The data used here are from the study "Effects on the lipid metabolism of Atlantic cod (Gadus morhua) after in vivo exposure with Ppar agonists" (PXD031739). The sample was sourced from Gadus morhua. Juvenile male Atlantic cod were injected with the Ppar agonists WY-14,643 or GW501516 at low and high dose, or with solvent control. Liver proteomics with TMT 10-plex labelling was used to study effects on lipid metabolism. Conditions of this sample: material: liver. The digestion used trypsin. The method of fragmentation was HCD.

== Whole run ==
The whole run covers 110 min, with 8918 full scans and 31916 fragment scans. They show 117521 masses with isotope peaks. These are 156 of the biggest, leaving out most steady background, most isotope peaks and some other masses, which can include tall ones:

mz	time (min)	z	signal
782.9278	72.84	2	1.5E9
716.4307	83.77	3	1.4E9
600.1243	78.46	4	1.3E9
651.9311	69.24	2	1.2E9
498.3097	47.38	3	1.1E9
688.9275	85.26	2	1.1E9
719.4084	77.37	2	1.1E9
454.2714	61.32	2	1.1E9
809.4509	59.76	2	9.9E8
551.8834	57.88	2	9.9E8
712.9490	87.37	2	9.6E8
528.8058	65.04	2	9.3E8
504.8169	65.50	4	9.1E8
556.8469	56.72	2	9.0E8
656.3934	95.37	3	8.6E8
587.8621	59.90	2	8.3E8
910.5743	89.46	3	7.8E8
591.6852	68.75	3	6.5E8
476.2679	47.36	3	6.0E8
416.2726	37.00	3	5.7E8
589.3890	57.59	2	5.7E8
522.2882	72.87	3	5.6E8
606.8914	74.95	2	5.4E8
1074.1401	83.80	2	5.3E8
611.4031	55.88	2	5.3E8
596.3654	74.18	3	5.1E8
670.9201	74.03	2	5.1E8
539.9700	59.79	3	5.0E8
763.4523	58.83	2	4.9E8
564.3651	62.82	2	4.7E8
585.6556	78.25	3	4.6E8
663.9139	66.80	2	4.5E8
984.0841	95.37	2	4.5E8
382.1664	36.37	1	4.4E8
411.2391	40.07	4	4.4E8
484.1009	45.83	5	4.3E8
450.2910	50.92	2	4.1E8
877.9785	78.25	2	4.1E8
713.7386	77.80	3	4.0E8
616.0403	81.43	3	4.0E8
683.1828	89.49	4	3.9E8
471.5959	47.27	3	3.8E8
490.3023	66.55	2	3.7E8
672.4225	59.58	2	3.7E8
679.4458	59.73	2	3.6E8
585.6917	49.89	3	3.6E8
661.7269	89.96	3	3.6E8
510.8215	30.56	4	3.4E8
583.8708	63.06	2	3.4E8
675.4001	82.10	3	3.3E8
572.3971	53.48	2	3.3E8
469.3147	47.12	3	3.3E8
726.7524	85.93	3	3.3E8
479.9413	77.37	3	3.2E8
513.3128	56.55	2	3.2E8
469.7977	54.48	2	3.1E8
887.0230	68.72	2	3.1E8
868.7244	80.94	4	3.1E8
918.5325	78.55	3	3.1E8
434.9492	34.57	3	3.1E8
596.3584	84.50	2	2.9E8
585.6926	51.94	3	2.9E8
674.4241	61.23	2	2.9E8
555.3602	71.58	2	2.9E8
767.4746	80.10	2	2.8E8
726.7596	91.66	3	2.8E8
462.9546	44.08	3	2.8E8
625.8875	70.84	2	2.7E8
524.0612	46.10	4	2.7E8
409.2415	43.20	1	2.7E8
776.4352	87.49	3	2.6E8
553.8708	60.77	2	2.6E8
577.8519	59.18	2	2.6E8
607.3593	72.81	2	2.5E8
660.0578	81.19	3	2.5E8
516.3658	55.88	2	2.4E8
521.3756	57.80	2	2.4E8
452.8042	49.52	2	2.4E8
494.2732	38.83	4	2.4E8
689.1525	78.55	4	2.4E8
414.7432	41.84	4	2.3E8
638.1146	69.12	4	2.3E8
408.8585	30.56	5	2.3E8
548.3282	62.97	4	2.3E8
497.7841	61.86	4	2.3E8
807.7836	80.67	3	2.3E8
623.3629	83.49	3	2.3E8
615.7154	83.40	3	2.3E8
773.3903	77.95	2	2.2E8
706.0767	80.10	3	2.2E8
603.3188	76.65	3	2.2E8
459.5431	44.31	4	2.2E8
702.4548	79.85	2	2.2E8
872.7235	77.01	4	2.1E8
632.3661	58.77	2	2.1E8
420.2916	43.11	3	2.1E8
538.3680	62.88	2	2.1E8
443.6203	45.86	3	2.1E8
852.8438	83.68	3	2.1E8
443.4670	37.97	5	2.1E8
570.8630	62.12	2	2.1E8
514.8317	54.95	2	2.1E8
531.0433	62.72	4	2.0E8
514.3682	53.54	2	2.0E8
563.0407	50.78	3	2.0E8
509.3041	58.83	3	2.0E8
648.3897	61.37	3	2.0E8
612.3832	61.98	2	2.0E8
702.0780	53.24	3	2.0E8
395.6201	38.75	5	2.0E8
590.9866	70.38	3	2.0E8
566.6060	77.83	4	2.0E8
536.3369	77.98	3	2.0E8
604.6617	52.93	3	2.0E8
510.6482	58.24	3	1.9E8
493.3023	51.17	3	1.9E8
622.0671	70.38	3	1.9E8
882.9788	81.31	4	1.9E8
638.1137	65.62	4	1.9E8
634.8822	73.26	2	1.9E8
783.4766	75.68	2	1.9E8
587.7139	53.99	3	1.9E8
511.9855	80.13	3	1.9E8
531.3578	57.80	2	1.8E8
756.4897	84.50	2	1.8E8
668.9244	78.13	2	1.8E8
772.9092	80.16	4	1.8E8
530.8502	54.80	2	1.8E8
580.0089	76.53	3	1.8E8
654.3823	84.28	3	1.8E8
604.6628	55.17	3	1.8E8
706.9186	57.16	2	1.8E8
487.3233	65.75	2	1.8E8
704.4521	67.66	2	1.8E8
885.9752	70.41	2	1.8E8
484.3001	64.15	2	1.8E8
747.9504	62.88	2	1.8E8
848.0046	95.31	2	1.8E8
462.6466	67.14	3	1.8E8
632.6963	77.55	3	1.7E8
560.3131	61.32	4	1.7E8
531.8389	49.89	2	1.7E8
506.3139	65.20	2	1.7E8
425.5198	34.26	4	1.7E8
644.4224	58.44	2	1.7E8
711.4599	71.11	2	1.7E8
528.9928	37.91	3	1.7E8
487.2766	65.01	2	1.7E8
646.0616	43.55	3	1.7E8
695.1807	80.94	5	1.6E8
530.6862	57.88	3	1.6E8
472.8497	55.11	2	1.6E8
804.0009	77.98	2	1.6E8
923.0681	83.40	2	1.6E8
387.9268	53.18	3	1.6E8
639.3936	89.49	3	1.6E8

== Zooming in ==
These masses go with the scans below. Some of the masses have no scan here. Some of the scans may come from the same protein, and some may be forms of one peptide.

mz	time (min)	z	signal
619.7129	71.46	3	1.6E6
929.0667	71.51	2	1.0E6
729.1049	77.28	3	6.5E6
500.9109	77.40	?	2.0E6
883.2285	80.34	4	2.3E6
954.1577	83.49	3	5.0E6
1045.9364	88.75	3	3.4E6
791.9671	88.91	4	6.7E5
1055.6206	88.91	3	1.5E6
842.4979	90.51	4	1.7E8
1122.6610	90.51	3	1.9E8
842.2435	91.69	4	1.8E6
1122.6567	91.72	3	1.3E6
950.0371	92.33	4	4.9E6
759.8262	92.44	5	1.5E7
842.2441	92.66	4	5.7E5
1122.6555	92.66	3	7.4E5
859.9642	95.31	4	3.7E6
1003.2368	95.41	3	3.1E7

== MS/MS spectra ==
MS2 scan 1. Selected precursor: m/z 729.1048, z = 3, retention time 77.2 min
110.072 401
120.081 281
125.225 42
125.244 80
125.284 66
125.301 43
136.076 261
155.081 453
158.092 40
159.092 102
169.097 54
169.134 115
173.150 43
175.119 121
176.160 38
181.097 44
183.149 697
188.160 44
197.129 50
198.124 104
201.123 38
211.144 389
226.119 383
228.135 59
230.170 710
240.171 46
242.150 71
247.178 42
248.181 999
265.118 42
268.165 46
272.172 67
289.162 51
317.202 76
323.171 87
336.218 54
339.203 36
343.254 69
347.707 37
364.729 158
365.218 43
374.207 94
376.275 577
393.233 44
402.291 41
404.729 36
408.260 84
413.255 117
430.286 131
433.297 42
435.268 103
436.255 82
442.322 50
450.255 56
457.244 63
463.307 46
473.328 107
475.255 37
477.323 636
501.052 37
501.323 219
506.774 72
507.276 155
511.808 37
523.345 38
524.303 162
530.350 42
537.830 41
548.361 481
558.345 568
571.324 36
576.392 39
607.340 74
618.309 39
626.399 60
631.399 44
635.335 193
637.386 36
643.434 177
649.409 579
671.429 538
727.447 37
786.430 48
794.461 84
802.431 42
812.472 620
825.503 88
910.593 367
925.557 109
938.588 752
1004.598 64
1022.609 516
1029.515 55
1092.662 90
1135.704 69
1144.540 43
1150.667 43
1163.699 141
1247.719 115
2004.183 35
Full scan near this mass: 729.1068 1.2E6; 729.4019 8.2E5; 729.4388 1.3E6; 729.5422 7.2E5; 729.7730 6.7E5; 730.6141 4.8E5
Leading candidate: [+229.1629]-SLAGLGPLPGAPIYTATK[+229.1629], probability 99%
Source protein: 15-hydroxyprostaglandin dehydrogenase [NAD(+)] (zgc:56585, A0A8C5B5R8)
Peak annotations:
136.076,immonium Y
155.081,int. GP
169.097,int. AP
183.149,int. PL-28
211.144,int. PL
226.119,int. PGA
228.135,int. GLG
230.170,tag ion
242.150,int. LAG
265.118,int. YT
268.165,int. LGP
317.202,b1
323.171,int. PGAP
339.203,int. LPGA
365.218,int. GPLP
374.207,int. PIY
376.275,y1
402.291,a2
430.286,b2
436.255,int. PLPGA
473.328,a3
475.255,int. PIYT
477.323,y2
501.323,b3
511.808,y7(2+)
530.350,y3-18
548.361,y3
558.345,b4
631.399,y4-18
643.434,a5
649.409,y4
671.429,b5
794.461,y5-18
812.472,y5
825.503,b7
910.593,a8
925.557,y6
938.588,b8
1004.598,y7-18
1022.609,y7
1092.662,b10
1135.704,a11
1150.667,y9
1163.699,b11
1247.719,y10

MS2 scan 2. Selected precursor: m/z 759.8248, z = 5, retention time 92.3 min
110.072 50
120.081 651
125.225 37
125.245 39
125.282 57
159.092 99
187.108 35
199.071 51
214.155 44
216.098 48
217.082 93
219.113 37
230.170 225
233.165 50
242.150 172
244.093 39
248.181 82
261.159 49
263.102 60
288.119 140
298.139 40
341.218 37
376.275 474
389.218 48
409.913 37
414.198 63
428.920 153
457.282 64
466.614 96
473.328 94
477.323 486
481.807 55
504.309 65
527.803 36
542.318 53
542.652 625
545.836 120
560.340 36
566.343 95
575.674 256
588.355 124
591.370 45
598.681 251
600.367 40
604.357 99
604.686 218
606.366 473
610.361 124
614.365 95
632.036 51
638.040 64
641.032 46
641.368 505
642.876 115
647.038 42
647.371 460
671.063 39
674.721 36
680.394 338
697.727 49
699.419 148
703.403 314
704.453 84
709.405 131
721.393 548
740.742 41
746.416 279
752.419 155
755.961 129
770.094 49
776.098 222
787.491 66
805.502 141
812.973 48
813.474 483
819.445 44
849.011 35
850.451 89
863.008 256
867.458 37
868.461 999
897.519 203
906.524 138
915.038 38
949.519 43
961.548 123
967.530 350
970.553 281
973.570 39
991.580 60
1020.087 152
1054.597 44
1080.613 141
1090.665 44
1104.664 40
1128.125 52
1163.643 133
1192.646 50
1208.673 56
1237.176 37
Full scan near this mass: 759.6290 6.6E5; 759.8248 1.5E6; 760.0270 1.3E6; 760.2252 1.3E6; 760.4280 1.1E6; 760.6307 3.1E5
Leading candidate: [+229.1629]-K[+229.1629]FVEQHGLLDVSQVSEAFLQLVFDETK[+229.1629] as its M+1 isotope, probability 99%
Source protein: 15-hydroxyprostaglandin dehydrogenase [NAD(+)] (zgc:56585, A0A8C5B5R8)
Peak annotations:
110.072,immonium H
120.081,immonium F
187.108,int. VS
199.071,int. SE-18
214.155,int. LQ-28
216.098,int. SQ
217.082,int. SE
219.113,int. AF
230.170,tag ion
233.165,int. FL-28
242.150,int. LQ
261.159,int. FL
263.102,int. FD
288.119,int. SEA
341.218,int. QLV
376.275,y1
389.218,int. FLQ
409.913,b6(3+)
428.920,b7(3+)
466.614,b8(3+)
477.323,y2
481.807,b4(2+)
504.309,b9(3+)
542.652,b10(3+)
545.836,b5(2+)
575.674,b11(3+)
588.355,y3-18
604.686,b12(3+)
606.366,y3
614.365,b6(2+)
642.876,b7(2+)
647.371,b13(3+)
680.394,b14(3+)
699.419,b8(2+)
709.405,b15(3+)
721.393,y4
752.419,b16(3+)
755.961,b9(2+)
776.098,b17(3+)
813.474,b10(2+)
850.451,y5-18
863.008,b11(2+)
868.461,y5
897.519,b12-18(2+)
906.524,b12(2+)
949.519,y6-18
961.548,b13-18(2+)
967.530,y6
970.553,b13(2+)
1020.087,b14(2+)
1054.597,b15-18(2+)
1080.613,y7
1090.665,b5
1128.125,b16(2+)
1163.643,b17(2+)
1208.673,y8
1237.176,b18(2+)

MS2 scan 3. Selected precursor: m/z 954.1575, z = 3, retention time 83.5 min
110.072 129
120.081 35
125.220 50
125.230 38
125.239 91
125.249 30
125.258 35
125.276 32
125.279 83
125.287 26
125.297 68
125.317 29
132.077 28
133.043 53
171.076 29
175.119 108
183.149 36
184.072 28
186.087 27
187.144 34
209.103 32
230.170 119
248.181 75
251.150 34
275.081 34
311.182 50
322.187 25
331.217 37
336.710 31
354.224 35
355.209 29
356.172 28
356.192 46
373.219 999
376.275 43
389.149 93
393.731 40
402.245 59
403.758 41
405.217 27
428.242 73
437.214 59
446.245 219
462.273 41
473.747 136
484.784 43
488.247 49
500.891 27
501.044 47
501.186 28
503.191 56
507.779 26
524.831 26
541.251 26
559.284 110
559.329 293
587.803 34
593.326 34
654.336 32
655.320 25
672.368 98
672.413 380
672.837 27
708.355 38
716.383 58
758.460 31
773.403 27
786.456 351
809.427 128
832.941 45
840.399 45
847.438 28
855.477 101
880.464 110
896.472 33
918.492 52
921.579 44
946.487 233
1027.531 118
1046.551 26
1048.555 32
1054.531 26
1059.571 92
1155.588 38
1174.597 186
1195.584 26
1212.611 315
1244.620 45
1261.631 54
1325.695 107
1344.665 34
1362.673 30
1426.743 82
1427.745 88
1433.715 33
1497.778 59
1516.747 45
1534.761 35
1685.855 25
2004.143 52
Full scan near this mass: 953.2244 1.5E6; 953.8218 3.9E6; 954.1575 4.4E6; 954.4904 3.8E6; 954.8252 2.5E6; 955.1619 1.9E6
Leading candidate: [+229.1629]-TDILNC[+57.0215]LDSTATLGQFAHLADPTR as its M+1 isotope, probability 99%
Source protein: 15-hydroxyprostaglandin dehydrogenase [NAD(+)] (zgc:56585, A0A8C5B5R8)
Peak annotations:
110.072,immonium H
120.081,immonium F
133.043,immonium C(cam)
175.119,y1
186.087,int. GQ
209.103,int. AH
230.170,tag ion
251.150,int. HL
275.081,int. NC[+57.0215]
322.187,int. AHL
331.217,b1
355.209,y3-18
356.172,int. FAH
356.192,y3-17
373.219,y3
389.149,int. C[+57.0215]LD
405.217,y7(2+)
437.214,int. HLAD
446.245,b2
488.247,y4
503.191,int. NC[+57.0215]LD
559.284,y5
559.329,b3
672.368,y6
672.413,b4
758.460,a5
786.456,b5
809.427,y7
880.464,y8
918.492,a6
946.487,b6
1027.531,y9
1059.571,b7
1155.588,y10
1174.597,b8
1195.584,y11-17
1212.611,y11
1261.631,b9
1325.695,y12
1344.665,b10-18
1362.673,b10
1426.743,y13
1427.745,y13 M+1
1433.715,b11
1497.778,y14
1516.747,b12-18
1534.761,b12
1685.855,y16

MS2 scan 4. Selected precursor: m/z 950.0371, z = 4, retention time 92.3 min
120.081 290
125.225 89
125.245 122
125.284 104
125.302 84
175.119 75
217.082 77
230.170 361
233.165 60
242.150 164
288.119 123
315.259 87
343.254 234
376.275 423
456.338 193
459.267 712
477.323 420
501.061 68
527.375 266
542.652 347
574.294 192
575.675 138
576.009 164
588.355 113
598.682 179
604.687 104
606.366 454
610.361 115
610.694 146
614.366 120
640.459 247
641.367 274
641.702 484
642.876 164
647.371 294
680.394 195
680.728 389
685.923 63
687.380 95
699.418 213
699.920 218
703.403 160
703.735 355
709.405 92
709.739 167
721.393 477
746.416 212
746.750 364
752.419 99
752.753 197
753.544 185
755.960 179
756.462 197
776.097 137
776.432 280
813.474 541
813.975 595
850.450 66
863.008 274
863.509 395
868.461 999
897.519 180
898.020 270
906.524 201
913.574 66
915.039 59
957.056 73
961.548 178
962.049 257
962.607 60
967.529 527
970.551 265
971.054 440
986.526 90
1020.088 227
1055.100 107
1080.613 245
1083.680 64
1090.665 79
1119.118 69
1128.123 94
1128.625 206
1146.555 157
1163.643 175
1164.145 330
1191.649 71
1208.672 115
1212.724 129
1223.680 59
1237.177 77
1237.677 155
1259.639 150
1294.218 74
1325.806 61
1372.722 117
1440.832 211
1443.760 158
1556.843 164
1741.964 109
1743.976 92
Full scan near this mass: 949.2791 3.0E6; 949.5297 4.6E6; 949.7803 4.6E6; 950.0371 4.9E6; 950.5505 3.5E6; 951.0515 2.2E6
Leading candidate: [+229.1629]-K[+229.1629]FVEQHGLLDVSQVSEAFLQLVFDETK[+229.1629] as its M+3 isotope, probability 99%
Source protein: 15-hydroxyprostaglandin dehydrogenase [NAD(+)] (zgc:56585, A0A8C5B5R8)
Peak annotations:
120.081,immonium F
217.082,int. SE
230.170,tag ion
242.150,int. LQ
288.119,int. SEA
376.275,y1
477.323,y2
542.652,b10(3+)
575.675,b11(3+)
576.009,b11(3+) M+1
588.355,y3-18
604.687,b12(3+)
606.366,y3
614.366,b6(2+)
642.876,b7(2+)
647.371,b13(3+)
680.394,b14(3+)
680.728,b14(3+) M+1
699.418,b8(2+)
699.920,b8(2+) M+1
709.405,b15(3+)
709.739,b15(3+) M+1
721.393,y4
752.419,b16(3+)
752.753,b16(3+) M+1
755.960,b9(2+)
756.462,b9(2+) M+1
776.097,b17(3+)
776.432,b17(3+) M+1
813.474,b10(2+)
813.975,b10(2+) M+1
850.450,y5-18
863.008,b11(2+)
863.509,b11(2+) M+1
868.461,y5
897.519,b12-18(2+)
898.020,b12-18(2+) M+1
906.524,b12(2+)
961.548,b13-18(2+)
962.049,b13-17(2+)
962.607,b4
967.529,y6
970.551,b13(2+)
971.054,b13(2+) M+1
1020.088,b14(2+)
1055.100,b15-17(2+)
1080.613,y7
1090.665,b5
1119.118,b16-18(2+)
1128.123,b16(2+)
1128.625,b16(2+) M+1
1163.643,b17(2+)
1164.145,b17(2+) M+1
1191.649,y8-17
1208.672,y8
1237.177,b18(2+)
1237.677,b18(2+) M+1

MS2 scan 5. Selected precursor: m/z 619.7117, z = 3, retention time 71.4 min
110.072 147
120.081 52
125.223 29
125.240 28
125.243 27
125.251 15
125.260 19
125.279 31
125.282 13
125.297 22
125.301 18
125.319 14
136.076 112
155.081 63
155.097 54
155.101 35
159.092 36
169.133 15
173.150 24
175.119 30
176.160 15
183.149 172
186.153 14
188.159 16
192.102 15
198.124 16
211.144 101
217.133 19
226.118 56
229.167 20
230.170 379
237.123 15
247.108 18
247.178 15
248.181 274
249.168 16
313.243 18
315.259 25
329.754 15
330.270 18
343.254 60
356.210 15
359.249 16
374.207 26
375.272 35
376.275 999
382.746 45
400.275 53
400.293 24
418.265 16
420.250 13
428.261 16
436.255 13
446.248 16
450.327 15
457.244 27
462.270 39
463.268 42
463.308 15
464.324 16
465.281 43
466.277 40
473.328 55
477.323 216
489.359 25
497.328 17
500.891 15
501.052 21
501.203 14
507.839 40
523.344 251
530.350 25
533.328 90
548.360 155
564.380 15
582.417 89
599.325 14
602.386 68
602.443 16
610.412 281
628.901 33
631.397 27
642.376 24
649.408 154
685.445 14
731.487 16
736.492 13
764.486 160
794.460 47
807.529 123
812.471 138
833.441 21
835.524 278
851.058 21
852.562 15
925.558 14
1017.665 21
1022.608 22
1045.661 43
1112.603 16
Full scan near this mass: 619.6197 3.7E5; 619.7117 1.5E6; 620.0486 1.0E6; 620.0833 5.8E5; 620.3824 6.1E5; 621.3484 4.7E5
Compared with scan 1, the neutral mass is about 328.18 Da lighter. Shared peaks include that scan's y1, y2, y3, y4, y5, y6 and y7. Moved by the same mass: scan 1's b5 to 343.254 (b1 here), b7 to 497.328 (b3 here), b8 to 610.412 (b4 here), b10 to 764.486 (b6 here), b11 to 835.524 (b7 here).
Leading candidate: [+229.1629]-LGPLPGAPIYTATK[+229.1629], probability 99%
Source protein: 15-hydroxyprostaglandin dehydrogenase [NAD(+)] (zgc:56585, A0A8C5B5R8)
Peak annotations:
136.076,immonium Y
155.081,int. GP
183.149,int. PL-28
211.144,int. PL
226.118,int. PGA
230.170,tag ion
315.259,a1
343.254,b1
359.249,y1-17
374.207,int. PIY
376.275,y1
400.275,b2
436.255,int. PLPGA
477.323,y2
497.328,b3
530.350,y3-18
548.360,y3
582.417,a4
610.412,b4
631.397,y4-18
649.408,y4
736.492,a6
764.486,b6
794.460,y5-18
807.529,a7
812.471,y5
835.524,b7
925.558,y6
1017.665,a9
1022.608,y7
1045.661,b9

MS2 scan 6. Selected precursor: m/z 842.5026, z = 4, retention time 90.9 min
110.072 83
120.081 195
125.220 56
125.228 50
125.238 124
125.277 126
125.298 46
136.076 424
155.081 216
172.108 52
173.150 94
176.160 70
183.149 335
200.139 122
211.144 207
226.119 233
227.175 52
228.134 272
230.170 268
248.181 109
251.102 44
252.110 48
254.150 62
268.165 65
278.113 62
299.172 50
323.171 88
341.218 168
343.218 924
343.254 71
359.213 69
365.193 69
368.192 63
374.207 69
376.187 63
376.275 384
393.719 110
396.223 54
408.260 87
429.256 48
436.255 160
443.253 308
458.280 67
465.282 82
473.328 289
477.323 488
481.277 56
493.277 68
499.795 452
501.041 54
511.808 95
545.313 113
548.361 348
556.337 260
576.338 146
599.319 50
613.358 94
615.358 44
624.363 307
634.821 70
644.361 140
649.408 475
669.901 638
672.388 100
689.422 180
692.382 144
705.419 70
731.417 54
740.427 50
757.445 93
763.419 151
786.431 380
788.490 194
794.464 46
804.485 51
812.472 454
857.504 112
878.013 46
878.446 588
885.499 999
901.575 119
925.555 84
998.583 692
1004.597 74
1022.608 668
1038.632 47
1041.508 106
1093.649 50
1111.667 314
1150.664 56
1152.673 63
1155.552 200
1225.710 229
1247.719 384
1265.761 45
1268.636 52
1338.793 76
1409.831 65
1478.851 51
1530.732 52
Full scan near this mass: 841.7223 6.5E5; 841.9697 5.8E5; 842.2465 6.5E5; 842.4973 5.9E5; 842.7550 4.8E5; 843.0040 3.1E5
Leading candidate: [+229.1629]-LSGGQGGVIINIASLAGLGPLPGAPIYTATK[+229.1629] as its M+2 isotope, probability 90%
Source protein: 15-hydroxyprostaglandin dehydrogenase [NAD(+)] (zgc:56585, A0A8C5B5R8)
Peak annotations:
136.076,immonium Y
155.081,int. GP
183.149,int. PL-28
200.139,int. IN-28
211.144,int. PL
226.119,int. PGA
227.175,int. II
228.134,int. IN
230.170,tag ion
268.165,int. LGP
299.172,int. NIA
323.171,int. PGAP
341.218,int. IIN
343.254,b1
374.207,int. PIY
376.275,y1
436.255,int. PLPGA
477.323,y2
511.808,y7(2+)
548.361,y3
599.319,int. PGAPIY
615.358,y10-18(2+)
624.363,y10(2+)
649.408,y4
672.388,b5
786.431,b7
794.464,y5-18
812.472,y5
857.504,a8
885.499,b8
925.555,y6
998.583,b9
1004.597,y7-18
1022.608,y7
1093.649,y8
1111.667,b10
1150.664,y9
1225.710,b11
1247.719,y10
1338.793,b12
1409.831,b13
1478.851,b14-18

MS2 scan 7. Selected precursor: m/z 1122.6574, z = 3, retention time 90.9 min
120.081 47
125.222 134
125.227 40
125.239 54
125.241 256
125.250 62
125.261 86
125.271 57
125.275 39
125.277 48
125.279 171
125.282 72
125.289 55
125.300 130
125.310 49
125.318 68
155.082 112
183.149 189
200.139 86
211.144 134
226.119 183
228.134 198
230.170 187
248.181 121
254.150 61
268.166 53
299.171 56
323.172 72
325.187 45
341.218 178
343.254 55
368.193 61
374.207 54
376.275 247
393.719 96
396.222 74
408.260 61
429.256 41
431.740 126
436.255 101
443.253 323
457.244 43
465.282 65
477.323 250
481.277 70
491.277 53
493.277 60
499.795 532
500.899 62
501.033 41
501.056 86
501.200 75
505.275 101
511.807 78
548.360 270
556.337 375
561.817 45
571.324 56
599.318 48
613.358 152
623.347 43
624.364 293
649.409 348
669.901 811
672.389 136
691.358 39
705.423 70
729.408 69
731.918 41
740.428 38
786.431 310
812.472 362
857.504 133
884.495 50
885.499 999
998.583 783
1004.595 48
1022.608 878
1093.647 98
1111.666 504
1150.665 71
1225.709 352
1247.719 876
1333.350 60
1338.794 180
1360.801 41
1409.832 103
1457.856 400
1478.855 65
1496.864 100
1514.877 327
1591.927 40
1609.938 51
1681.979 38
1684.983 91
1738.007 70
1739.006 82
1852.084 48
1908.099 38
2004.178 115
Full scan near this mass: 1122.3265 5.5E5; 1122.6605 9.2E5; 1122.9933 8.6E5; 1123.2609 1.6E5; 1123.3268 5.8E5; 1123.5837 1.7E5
Leading candidate: [+229.1629]-LSGGQGGVIINIASLAGLGPLPGAPIYTATK[+229.1629] as its M+1 isotope, probability 99%
Source protein: 15-hydroxyprostaglandin dehydrogenase [NAD(+)] (zgc:56585, A0A8C5B5R8)
Peak annotations:
155.082,int. GP
183.149,int. PL-28
200.139,int. IN-28
211.144,int. PL
226.119,int. PGA
228.134,int. IN
230.170,tag ion
268.166,int. LGP
299.171,int. NIA
323.172,int. PGAP
325.187,int. GLGP
341.218,int. IIN
343.254,b1
374.207,int. PIY
376.275,y1
436.255,int. PLPGA
477.323,y2
511.807,y7(2+)
548.360,y3
599.318,int. PGAPIY
624.364,y10(2+)
649.409,y4
672.389,b5
729.408,b6
786.431,b7
812.472,y5
857.504,a8
885.499,b8
998.583,b9
1004.595,y7-18
1022.608,y7
1093.647,y8
1111.666,b10
1150.665,y9
1225.709,b11
1247.719,y10
1338.794,b12
1360.801,y11
1409.832,b13
1457.856,y12
1478.855,b14-18
1496.864,b14
1514.877,y13
1591.927,b15-18
1609.938,b15
1684.983,y15
1738.007,b17
1739.006,y16-17
1852.084,y17-17
1908.099,b19

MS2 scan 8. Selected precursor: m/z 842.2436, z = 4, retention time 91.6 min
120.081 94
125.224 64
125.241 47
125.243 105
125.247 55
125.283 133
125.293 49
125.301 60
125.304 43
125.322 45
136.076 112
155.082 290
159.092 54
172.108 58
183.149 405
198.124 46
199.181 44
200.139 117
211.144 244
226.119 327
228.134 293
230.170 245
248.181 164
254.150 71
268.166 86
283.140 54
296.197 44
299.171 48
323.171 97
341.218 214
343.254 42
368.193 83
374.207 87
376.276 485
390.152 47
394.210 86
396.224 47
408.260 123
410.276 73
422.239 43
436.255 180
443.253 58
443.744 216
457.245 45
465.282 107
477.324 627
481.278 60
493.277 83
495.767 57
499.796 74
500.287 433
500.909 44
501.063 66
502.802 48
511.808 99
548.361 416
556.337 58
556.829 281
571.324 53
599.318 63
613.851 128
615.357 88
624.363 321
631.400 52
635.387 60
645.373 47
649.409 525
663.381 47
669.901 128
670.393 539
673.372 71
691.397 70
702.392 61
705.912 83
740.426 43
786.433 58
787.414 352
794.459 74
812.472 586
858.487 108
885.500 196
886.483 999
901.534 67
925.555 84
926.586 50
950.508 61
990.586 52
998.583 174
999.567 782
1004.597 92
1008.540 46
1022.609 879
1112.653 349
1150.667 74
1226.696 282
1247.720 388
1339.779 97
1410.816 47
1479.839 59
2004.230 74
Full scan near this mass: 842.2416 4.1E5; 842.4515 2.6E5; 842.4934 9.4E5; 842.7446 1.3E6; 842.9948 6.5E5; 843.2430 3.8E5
Against scan 1, this peptide measures about 1180.65 Da heavier. Recurring here: scan 1's y3, y4, y5, y6, y7, y7(2+), y9 and y10.
Leading candidate: [+229.1629]-LSGGQ[+0.9840]GGVIINIASLAGLGPLPGAPIYTATK[+229.1629], probability 95%
Source protein: 15-hydroxyprostaglandin dehydrogenase [NAD(+)] (zgc:56585, A0A8C5B5R8)
Peak annotations:
136.076,immonium Y
155.082,int. GP
183.149,int. PL-28
200.139,int. IN-28
211.144,int. PL
226.119,int. PGA
228.134,int. IN
230.170,tag ion
268.166,int. LGP
299.171,int. NIA
323.171,int. PGAP
341.218,int. IIN
343.254,b1
374.207,int. PIY
376.276,y1
436.255,int. PLPGA
477.324,y2
502.802,y7-18(2+)
511.808,y7(2+)
548.361,y3
599.318,int. PGAPIY
615.357,y10-18(2+)
624.363,y10(2+)
631.400,y4-18
645.373,a5
649.409,y4
673.372,b5
787.414,b7
794.459,y5-18
812.472,y5
858.487,a8
886.483,b8
925.555,y6
999.567,b9
1004.597,y7-18
1022.609,y7
1112.653,b10
1150.667,y9
1226.696,b11
1247.720,y10
1339.779,b12
1410.816,b13
1479.839,b14-18

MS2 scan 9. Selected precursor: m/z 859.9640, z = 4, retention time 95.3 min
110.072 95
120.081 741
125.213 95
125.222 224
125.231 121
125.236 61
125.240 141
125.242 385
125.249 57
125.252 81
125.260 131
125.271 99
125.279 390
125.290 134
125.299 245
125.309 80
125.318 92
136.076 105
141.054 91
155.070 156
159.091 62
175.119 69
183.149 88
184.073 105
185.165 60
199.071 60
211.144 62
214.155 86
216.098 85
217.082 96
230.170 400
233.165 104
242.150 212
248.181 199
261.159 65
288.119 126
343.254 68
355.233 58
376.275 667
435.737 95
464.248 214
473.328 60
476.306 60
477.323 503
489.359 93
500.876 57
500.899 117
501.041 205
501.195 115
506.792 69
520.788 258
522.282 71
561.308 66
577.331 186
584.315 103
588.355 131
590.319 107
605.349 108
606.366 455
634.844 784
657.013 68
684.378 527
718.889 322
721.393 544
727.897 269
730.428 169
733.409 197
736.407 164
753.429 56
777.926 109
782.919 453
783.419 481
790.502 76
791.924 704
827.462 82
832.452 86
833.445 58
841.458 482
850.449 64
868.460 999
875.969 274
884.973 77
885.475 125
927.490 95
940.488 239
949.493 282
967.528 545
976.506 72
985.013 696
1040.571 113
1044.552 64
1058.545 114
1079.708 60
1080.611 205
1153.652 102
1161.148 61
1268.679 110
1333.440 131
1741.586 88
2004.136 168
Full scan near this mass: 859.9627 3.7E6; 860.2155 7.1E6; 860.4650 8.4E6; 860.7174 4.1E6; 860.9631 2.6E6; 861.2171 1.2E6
Leading candidate: [+229.1629]-FVEQHGLLDVSQVSEAFLQLVFDETK[+229.1629], probability 99%
Source protein: 15-hydroxyprostaglandin dehydrogenase [NAD(+)] (zgc:56585, A0A8C5B5R8)
Peak annotations:
110.072,immonium H
120.081,immonium F
199.071,int. SE-18
214.155,int. LQ-28
216.098,int. SQ
217.082,int. SE
230.170,tag ion
233.165,int. FL-28
242.150,int. LQ
261.159,int. FL
288.119,int. SEA
355.233,int. LQL
376.275,y1
435.737,b5(2+)
464.248,b6(2+)
476.306,b2
477.323,y2
520.788,b7(2+)
577.331,b8(2+)
588.355,y3-18
605.349,b3
606.366,y3
634.844,b9(2+)
684.378,b10(2+)
718.889,b11-18(2+)
721.393,y4
727.897,b11(2+)
733.409,b4
782.919,b12-18(2+)
783.419,b12-18(2+) M+1
791.924,b12(2+)
832.452,b13-18(2+)
841.458,b13(2+)
850.449,y5-18
868.460,y5
875.969,b14-18(2+)
884.973,b14(2+)
885.475,b14(2+) M+1
927.490,b6
940.488,b15-18(2+)
949.493,b15(2+)
967.528,y6
976.506,b16-17(2+)
985.013,b16(2+)
1040.571,b7
1058.545,b17(2+)
1080.611,y7
1153.652,b8
1268.679,b9

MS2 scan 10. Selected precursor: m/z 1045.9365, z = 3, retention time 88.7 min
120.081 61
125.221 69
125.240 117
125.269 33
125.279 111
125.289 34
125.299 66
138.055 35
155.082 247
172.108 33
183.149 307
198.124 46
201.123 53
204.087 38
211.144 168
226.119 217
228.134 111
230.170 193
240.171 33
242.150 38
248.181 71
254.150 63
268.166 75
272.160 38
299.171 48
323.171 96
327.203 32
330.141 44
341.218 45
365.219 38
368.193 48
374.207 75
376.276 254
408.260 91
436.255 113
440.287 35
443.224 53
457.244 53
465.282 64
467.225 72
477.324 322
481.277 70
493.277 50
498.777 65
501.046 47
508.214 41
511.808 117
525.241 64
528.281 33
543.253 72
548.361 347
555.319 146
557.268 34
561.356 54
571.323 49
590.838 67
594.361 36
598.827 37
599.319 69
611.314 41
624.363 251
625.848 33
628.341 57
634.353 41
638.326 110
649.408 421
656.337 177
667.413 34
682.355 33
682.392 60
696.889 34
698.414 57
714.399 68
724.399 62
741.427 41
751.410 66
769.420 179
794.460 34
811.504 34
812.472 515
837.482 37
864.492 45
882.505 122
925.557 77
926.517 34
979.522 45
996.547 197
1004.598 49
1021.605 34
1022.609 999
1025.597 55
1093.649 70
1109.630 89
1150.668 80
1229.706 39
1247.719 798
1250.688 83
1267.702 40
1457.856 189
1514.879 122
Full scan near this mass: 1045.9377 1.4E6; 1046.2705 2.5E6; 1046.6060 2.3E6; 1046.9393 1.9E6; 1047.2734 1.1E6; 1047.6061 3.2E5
Against scan 8, this peptide measures about 230.16 Da lighter. Shared peaks include that scan's y4, y5, y6, y7, y7(2+), y9, y10 and y10(2+). Moved by the same mass: scan 8's b5 to 443.224, b7 to 557.268, b8 to 656.337, b9 to 769.420, b10 to 882.505.
Leading candidate: LSGGQGGVIINIASLAGLGPLPGAPIYTATK[+229.1629], probability 99%
Source protein: 15-hydroxyprostaglandin dehydrogenase [NAD(+)] (zgc:56585, A0A8C5B5R8)
Peak annotations:
155.082,int. GP
183.149,int. PL-28
201.123,b2
211.144,int. PL
226.119,int. PGA
228.134,int. IN
230.170,tag ion
242.150,int. LAG
254.150,int. IAS-18
268.166,int. LGP
272.160,int. IAS
299.171,int. NIA
323.171,int. PGAP
327.203,int. GGVI
330.141,int. SGGQ
341.218,int. IIN
365.219,int. GPLP
374.207,int. PIY
376.276,y1
436.255,int. PLPGA
440.287,int. VIIN
443.224,b5
477.324,y2
511.808,y7(2+)
548.361,y3
557.268,b7
599.319,int. PGAPIY
624.363,y10(2+)
628.341,a8
638.326,b8-18
649.408,y4
656.337,b8
741.427,a9
751.410,b9-18
769.420,b9
794.460,y5-18
812.472,y5
864.492,b10-18
882.505,b10
925.557,y6
979.522,b11-17
996.547,b11
1004.598,y7-18
1022.609,y7
1093.649,y8
1109.630,b12
1150.668,y9
1229.706,y10-18
1247.719,y10
1267.702,b14
1457.856,y12
1514.879,y13

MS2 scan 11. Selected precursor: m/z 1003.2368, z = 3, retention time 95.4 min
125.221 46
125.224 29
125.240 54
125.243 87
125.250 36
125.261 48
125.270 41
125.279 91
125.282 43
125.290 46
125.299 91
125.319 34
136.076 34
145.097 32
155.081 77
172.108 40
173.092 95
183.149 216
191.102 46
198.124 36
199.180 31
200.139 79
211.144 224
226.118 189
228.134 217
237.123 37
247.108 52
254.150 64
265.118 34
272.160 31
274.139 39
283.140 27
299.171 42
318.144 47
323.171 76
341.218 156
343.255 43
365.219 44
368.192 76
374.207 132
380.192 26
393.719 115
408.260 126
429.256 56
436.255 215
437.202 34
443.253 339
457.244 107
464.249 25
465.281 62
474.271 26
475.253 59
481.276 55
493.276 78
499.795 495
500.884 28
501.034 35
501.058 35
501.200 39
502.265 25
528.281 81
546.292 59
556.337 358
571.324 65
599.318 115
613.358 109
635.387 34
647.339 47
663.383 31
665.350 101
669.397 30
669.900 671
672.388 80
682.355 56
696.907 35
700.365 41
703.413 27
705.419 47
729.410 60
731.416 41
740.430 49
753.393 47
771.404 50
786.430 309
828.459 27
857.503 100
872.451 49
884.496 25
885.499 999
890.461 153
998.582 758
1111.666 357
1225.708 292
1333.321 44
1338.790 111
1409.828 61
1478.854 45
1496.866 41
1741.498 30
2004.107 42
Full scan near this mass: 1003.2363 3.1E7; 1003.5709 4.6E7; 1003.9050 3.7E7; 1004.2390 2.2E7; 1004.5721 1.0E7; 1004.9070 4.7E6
Leading candidate: [+229.1629]-LSGGQGGVIINIASLAGLGPLPGAPIYTAT, probability 90%
Source protein: 15-hydroxyprostaglandin dehydrogenase [NAD(+)] (zgc:56585, A0A8C5B5R8)
Peak annotations:
136.076,immonium Y
173.092,y2-18
191.102,y2
226.118,int. PGA
228.134,int. GLG
254.150,int. IAS-18
272.160,int. IAS
274.139,y3-18
299.171,int. NIA
323.171,int. PGAP
341.218,int. IIN
343.255,b1
365.219,int. GPLP
374.207,int. PIY
436.255,int. PLPGA
437.202,y4-18
475.253,int. PIYT
546.292,int. PIYTA
599.318,int. PGAPIY
647.339,y6-18
665.350,y6
672.388,b5
729.410,b6
786.430,b7
857.503,a8
872.451,y9-18
885.499,b8
890.461,y9
998.582,b9
1111.666,b10
1225.708,b11
1338.790,b12
1409.828,b13
1478.854,b14-18
1496.866,b14

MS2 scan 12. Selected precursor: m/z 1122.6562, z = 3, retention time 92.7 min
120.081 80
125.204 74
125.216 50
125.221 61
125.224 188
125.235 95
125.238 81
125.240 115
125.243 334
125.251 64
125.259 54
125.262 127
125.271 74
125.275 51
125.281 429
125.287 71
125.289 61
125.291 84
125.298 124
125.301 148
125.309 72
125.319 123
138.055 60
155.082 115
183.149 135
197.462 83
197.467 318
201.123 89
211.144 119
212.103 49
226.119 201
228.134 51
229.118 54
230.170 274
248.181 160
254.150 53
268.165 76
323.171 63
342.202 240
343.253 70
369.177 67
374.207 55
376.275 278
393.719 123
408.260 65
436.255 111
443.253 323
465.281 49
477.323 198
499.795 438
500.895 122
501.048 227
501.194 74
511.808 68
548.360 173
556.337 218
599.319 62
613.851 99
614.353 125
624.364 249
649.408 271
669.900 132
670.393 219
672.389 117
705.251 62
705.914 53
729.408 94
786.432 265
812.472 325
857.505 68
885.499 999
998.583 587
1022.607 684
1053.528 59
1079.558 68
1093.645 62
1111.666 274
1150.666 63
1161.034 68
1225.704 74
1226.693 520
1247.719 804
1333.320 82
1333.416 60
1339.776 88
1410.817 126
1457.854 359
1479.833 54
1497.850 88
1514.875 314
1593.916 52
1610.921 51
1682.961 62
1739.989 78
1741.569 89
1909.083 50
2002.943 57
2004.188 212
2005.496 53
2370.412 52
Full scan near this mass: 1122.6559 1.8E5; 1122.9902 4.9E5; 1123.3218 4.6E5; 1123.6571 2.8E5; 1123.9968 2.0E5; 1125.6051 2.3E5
Same neutral mass as scan 8, at another charge. A modification may sit on another residue here, which would move the fragments between the two sites. Shared peaks include scan 8's y3, y4, y5, y7, y7(2+), y9, y10 and y10(2+).
Leading candidate: [+229.1629]-LSGGQGGVIIN[+0.9840]IASLAGLGPLPGAPIYTATK[+229.1629], probability 99%
Source protein: 15-hydroxyprostaglandin dehydrogenase [NAD(+)] (zgc:56585, A0A8C5B5R8)
Peak annotations:
155.082,int. GP
183.149,int. PL-28
201.123,int. SL
211.144,int. PL
226.119,int. PGA
228.134,int. GLG
229.118,int. IN[+0.9840]
230.170,tag ion
268.165,int. LGP
323.171,int. PGAP
342.202,int. IIN[+0.9840]
343.253,b1
374.207,int. PIY
376.275,y1
436.255,int. PLPGA
477.323,y2
511.808,y7(2+)
548.360,y3
599.319,int. PGAPIY
624.364,y10(2+)
649.408,y4
672.389,b5
729.408,b6
786.432,b7
812.472,y5
857.505,a8
885.499,b8
998.583,b9
1022.607,y7
1093.645,y8
1111.666,b10
1150.666,y9
1226.693,b11
1247.719,y10
1339.776,b12
1410.817,b13
1457.854,y12
1479.833,b14-18
1497.850,b14
1514.875,y13
1593.916,b15-17
1610.921,b15
1909.083,b19

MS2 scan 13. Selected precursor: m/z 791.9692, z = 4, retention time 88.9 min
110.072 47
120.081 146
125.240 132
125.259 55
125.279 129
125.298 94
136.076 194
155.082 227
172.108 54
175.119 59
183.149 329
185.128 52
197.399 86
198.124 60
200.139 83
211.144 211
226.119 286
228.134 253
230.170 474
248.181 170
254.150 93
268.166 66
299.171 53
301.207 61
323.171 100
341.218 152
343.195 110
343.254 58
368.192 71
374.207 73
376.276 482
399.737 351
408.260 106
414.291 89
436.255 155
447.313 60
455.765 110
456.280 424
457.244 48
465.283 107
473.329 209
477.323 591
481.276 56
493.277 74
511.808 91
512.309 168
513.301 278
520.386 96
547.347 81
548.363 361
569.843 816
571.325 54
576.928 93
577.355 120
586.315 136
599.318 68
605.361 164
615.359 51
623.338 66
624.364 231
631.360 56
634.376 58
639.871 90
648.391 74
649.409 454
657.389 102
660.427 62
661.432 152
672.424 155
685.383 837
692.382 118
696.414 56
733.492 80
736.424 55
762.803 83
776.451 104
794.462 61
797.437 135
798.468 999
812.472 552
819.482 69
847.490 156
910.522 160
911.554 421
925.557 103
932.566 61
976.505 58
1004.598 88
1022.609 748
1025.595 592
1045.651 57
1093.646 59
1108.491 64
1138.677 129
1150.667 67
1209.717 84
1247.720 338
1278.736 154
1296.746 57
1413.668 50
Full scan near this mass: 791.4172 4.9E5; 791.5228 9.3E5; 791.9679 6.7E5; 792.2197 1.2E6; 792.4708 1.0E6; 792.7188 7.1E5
Relative to scan 10, the neutral mass is about 29.06 Da heavier. The peaks in common include that scan's y5, y6, y7, y7(2+), y8, y9, y10 and y10(2+). Shifted by that mass: scan 10's b7 to 586.315 (b5 here), b8 to 685.383 (b6 here), b9 to 798.468 (b7 here), b10 to 911.554 (b8 here), b11 to 1025.595 (b9 here).
Leading candidate: [+229.1629]-GGQGGVIINIASLAGLGPLPGAPIYTATK[+229.1629], probability 99%
Source protein: 15-hydroxyprostaglandin dehydrogenase [NAD(+)] (zgc:56585, A0A8C5B5R8)
Peak annotations:
136.076,immonium Y
155.082,int. GP
183.149,int. PL-28
185.128,int. IA
200.139,int. IN-28
211.144,int. PL
226.119,int. PGA
228.134,int. IN
230.170,tag ion
268.166,int. LGP
299.171,int. NIA
323.171,int. PGAP
341.218,int. IIN
343.195,int. ASLA
374.207,int. PIY
376.276,y1
436.255,int. PLPGA
477.323,y2
511.808,y7(2+)
548.363,y3
586.315,b5
599.318,int. PGAPIY
615.359,y10-18(2+)
624.364,y10(2+)
649.409,y4
657.389,a6
685.383,b6
794.462,y5-18
798.468,b7
812.472,y5
911.554,b8
925.557,y6
1004.598,y7-18
1022.609,y7
1025.595,b9
1093.646,y8
1138.677,b10
1150.667,y9
1209.717,b11
1247.720,y10
1278.736,b12-18
1296.746,b12

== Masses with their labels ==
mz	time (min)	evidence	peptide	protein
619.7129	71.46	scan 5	[+229.1629]-LGPLPGAPIYTATK[+229.1629]	15-hydroxyprostaglandin dehydrogenase [NAD(+)] (A0A8C5B5R8)
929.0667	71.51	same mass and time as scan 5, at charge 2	[+229.1629]-LGPLPGAPIYTATK[+229.1629]	15-hydroxyprostaglandin dehydrogenase [NAD(+)] (A0A8C5B5R8)
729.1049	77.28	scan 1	[+229.1629]-SLAGLGPLPGAPIYTATK[+229.1629]	15-hydroxyprostaglandin dehydrogenase [NAD(+)] (A0A8C5B5R8)
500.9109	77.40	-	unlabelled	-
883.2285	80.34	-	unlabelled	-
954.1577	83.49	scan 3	[+229.1629]-TDILNC[+57.0215]LDSTATLGQFAHLADPTR as its M+1 isotope	15-hydroxyprostaglandin dehydrogenase [NAD(+)] (A0A8C5B5R8)
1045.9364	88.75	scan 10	LSGGQGGVIINIASLAGLGPLPGAPIYTATK[+229.1629]	15-hydroxyprostaglandin dehydrogenase [NAD(+)] (A0A8C5B5R8)
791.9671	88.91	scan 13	[+229.1629]-GGQGGVIINIASLAGLGPLPGAPIYTATK[+229.1629]	15-hydroxyprostaglandin dehydrogenase [NAD(+)] (A0A8C5B5R8)
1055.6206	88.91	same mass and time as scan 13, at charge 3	[+229.1629]-GGQGGVIINIASLAGLGPLPGAPIYTATK[+229.1629]	15-hydroxyprostaglandin dehydrogenase [NAD(+)] (A0A8C5B5R8)
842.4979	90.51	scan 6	[+229.1629]-LSGGQGGVIINIASLAGLGPLPGAPIYTATK[+229.1629] as its M+2 isotope	15-hydroxyprostaglandin dehydrogenase [NAD(+)] (A0A8C5B5R8)
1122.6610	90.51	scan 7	[+229.1629]-LSGGQGGVIINIASLAGLGPLPGAPIYTATK[+229.1629] as its M+1 isotope	15-hydroxyprostaglandin dehydrogenase [NAD(+)] (A0A8C5B5R8)
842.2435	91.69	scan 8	[+229.1629]-LSGGQ[+0.9840]GGVIINIASLAGLGPLPGAPIYTATK[+229.1629]	15-hydroxyprostaglandin dehydrogenase [NAD(+)] (A0A8C5B5R8)
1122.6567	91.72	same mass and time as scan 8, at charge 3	[+229.1629]-LSGGQ[+0.9840]GGVIINIASLAGLGPLPGAPIYTATK[+229.1629]	15-hydroxyprostaglandin dehydrogenase [NAD(+)] (A0A8C5B5R8)
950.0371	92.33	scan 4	[+229.1629]-K[+229.1629]FVEQHGLLDVSQVSEAFLQLVFDETK[+229.1629] as its M+3 isotope	15-hydroxyprostaglandin dehydrogenase [NAD(+)] (A0A8C5B5R8)
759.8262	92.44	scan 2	[+229.1629]-K[+229.1629]FVEQHGLLDVSQVSEAFLQLVFDETK[+229.1629] as its M+1 isotope	15-hydroxyprostaglandin dehydrogenase [NAD(+)] (A0A8C5B5R8)
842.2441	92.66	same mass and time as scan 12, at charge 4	[+229.1629]-LSGGQGGVIIN[+0.9840]IASLAGLGPLPGAPIYTATK[+229.1629]	15-hydroxyprostaglandin dehydrogenase [NAD(+)] (A0A8C5B5R8)
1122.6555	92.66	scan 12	[+229.1629]-LSGGQGGVIIN[+0.9840]IASLAGLGPLPGAPIYTATK[+229.1629]	15-hydroxyprostaglandin dehydrogenase [NAD(+)] (A0A8C5B5R8)
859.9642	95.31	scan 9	[+229.1629]-FVEQHGLLDVSQVSEAFLQLVFDETK[+229.1629]	15-hydroxyprostaglandin dehydrogenase [NAD(+)] (A0A8C5B5R8)
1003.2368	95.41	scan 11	[+229.1629]-LSGGQGGVIINIASLAGLGPLPGAPIYTAT	15-hydroxyprostaglandin dehydrogenase [NAD(+)] (A0A8C5B5R8)

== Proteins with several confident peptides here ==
- Scans 1, 2, 3, 4, 5, 6, 7, 8, 9, 10, 11, 12 and 13: 8 peptides of 15-hydroxyprostaglandin dehydrogenase [NAD(+)] (zgc:56585, A0A8C5B5R8). These scans cover residues 207-237 and 270-320 of its 345 residues.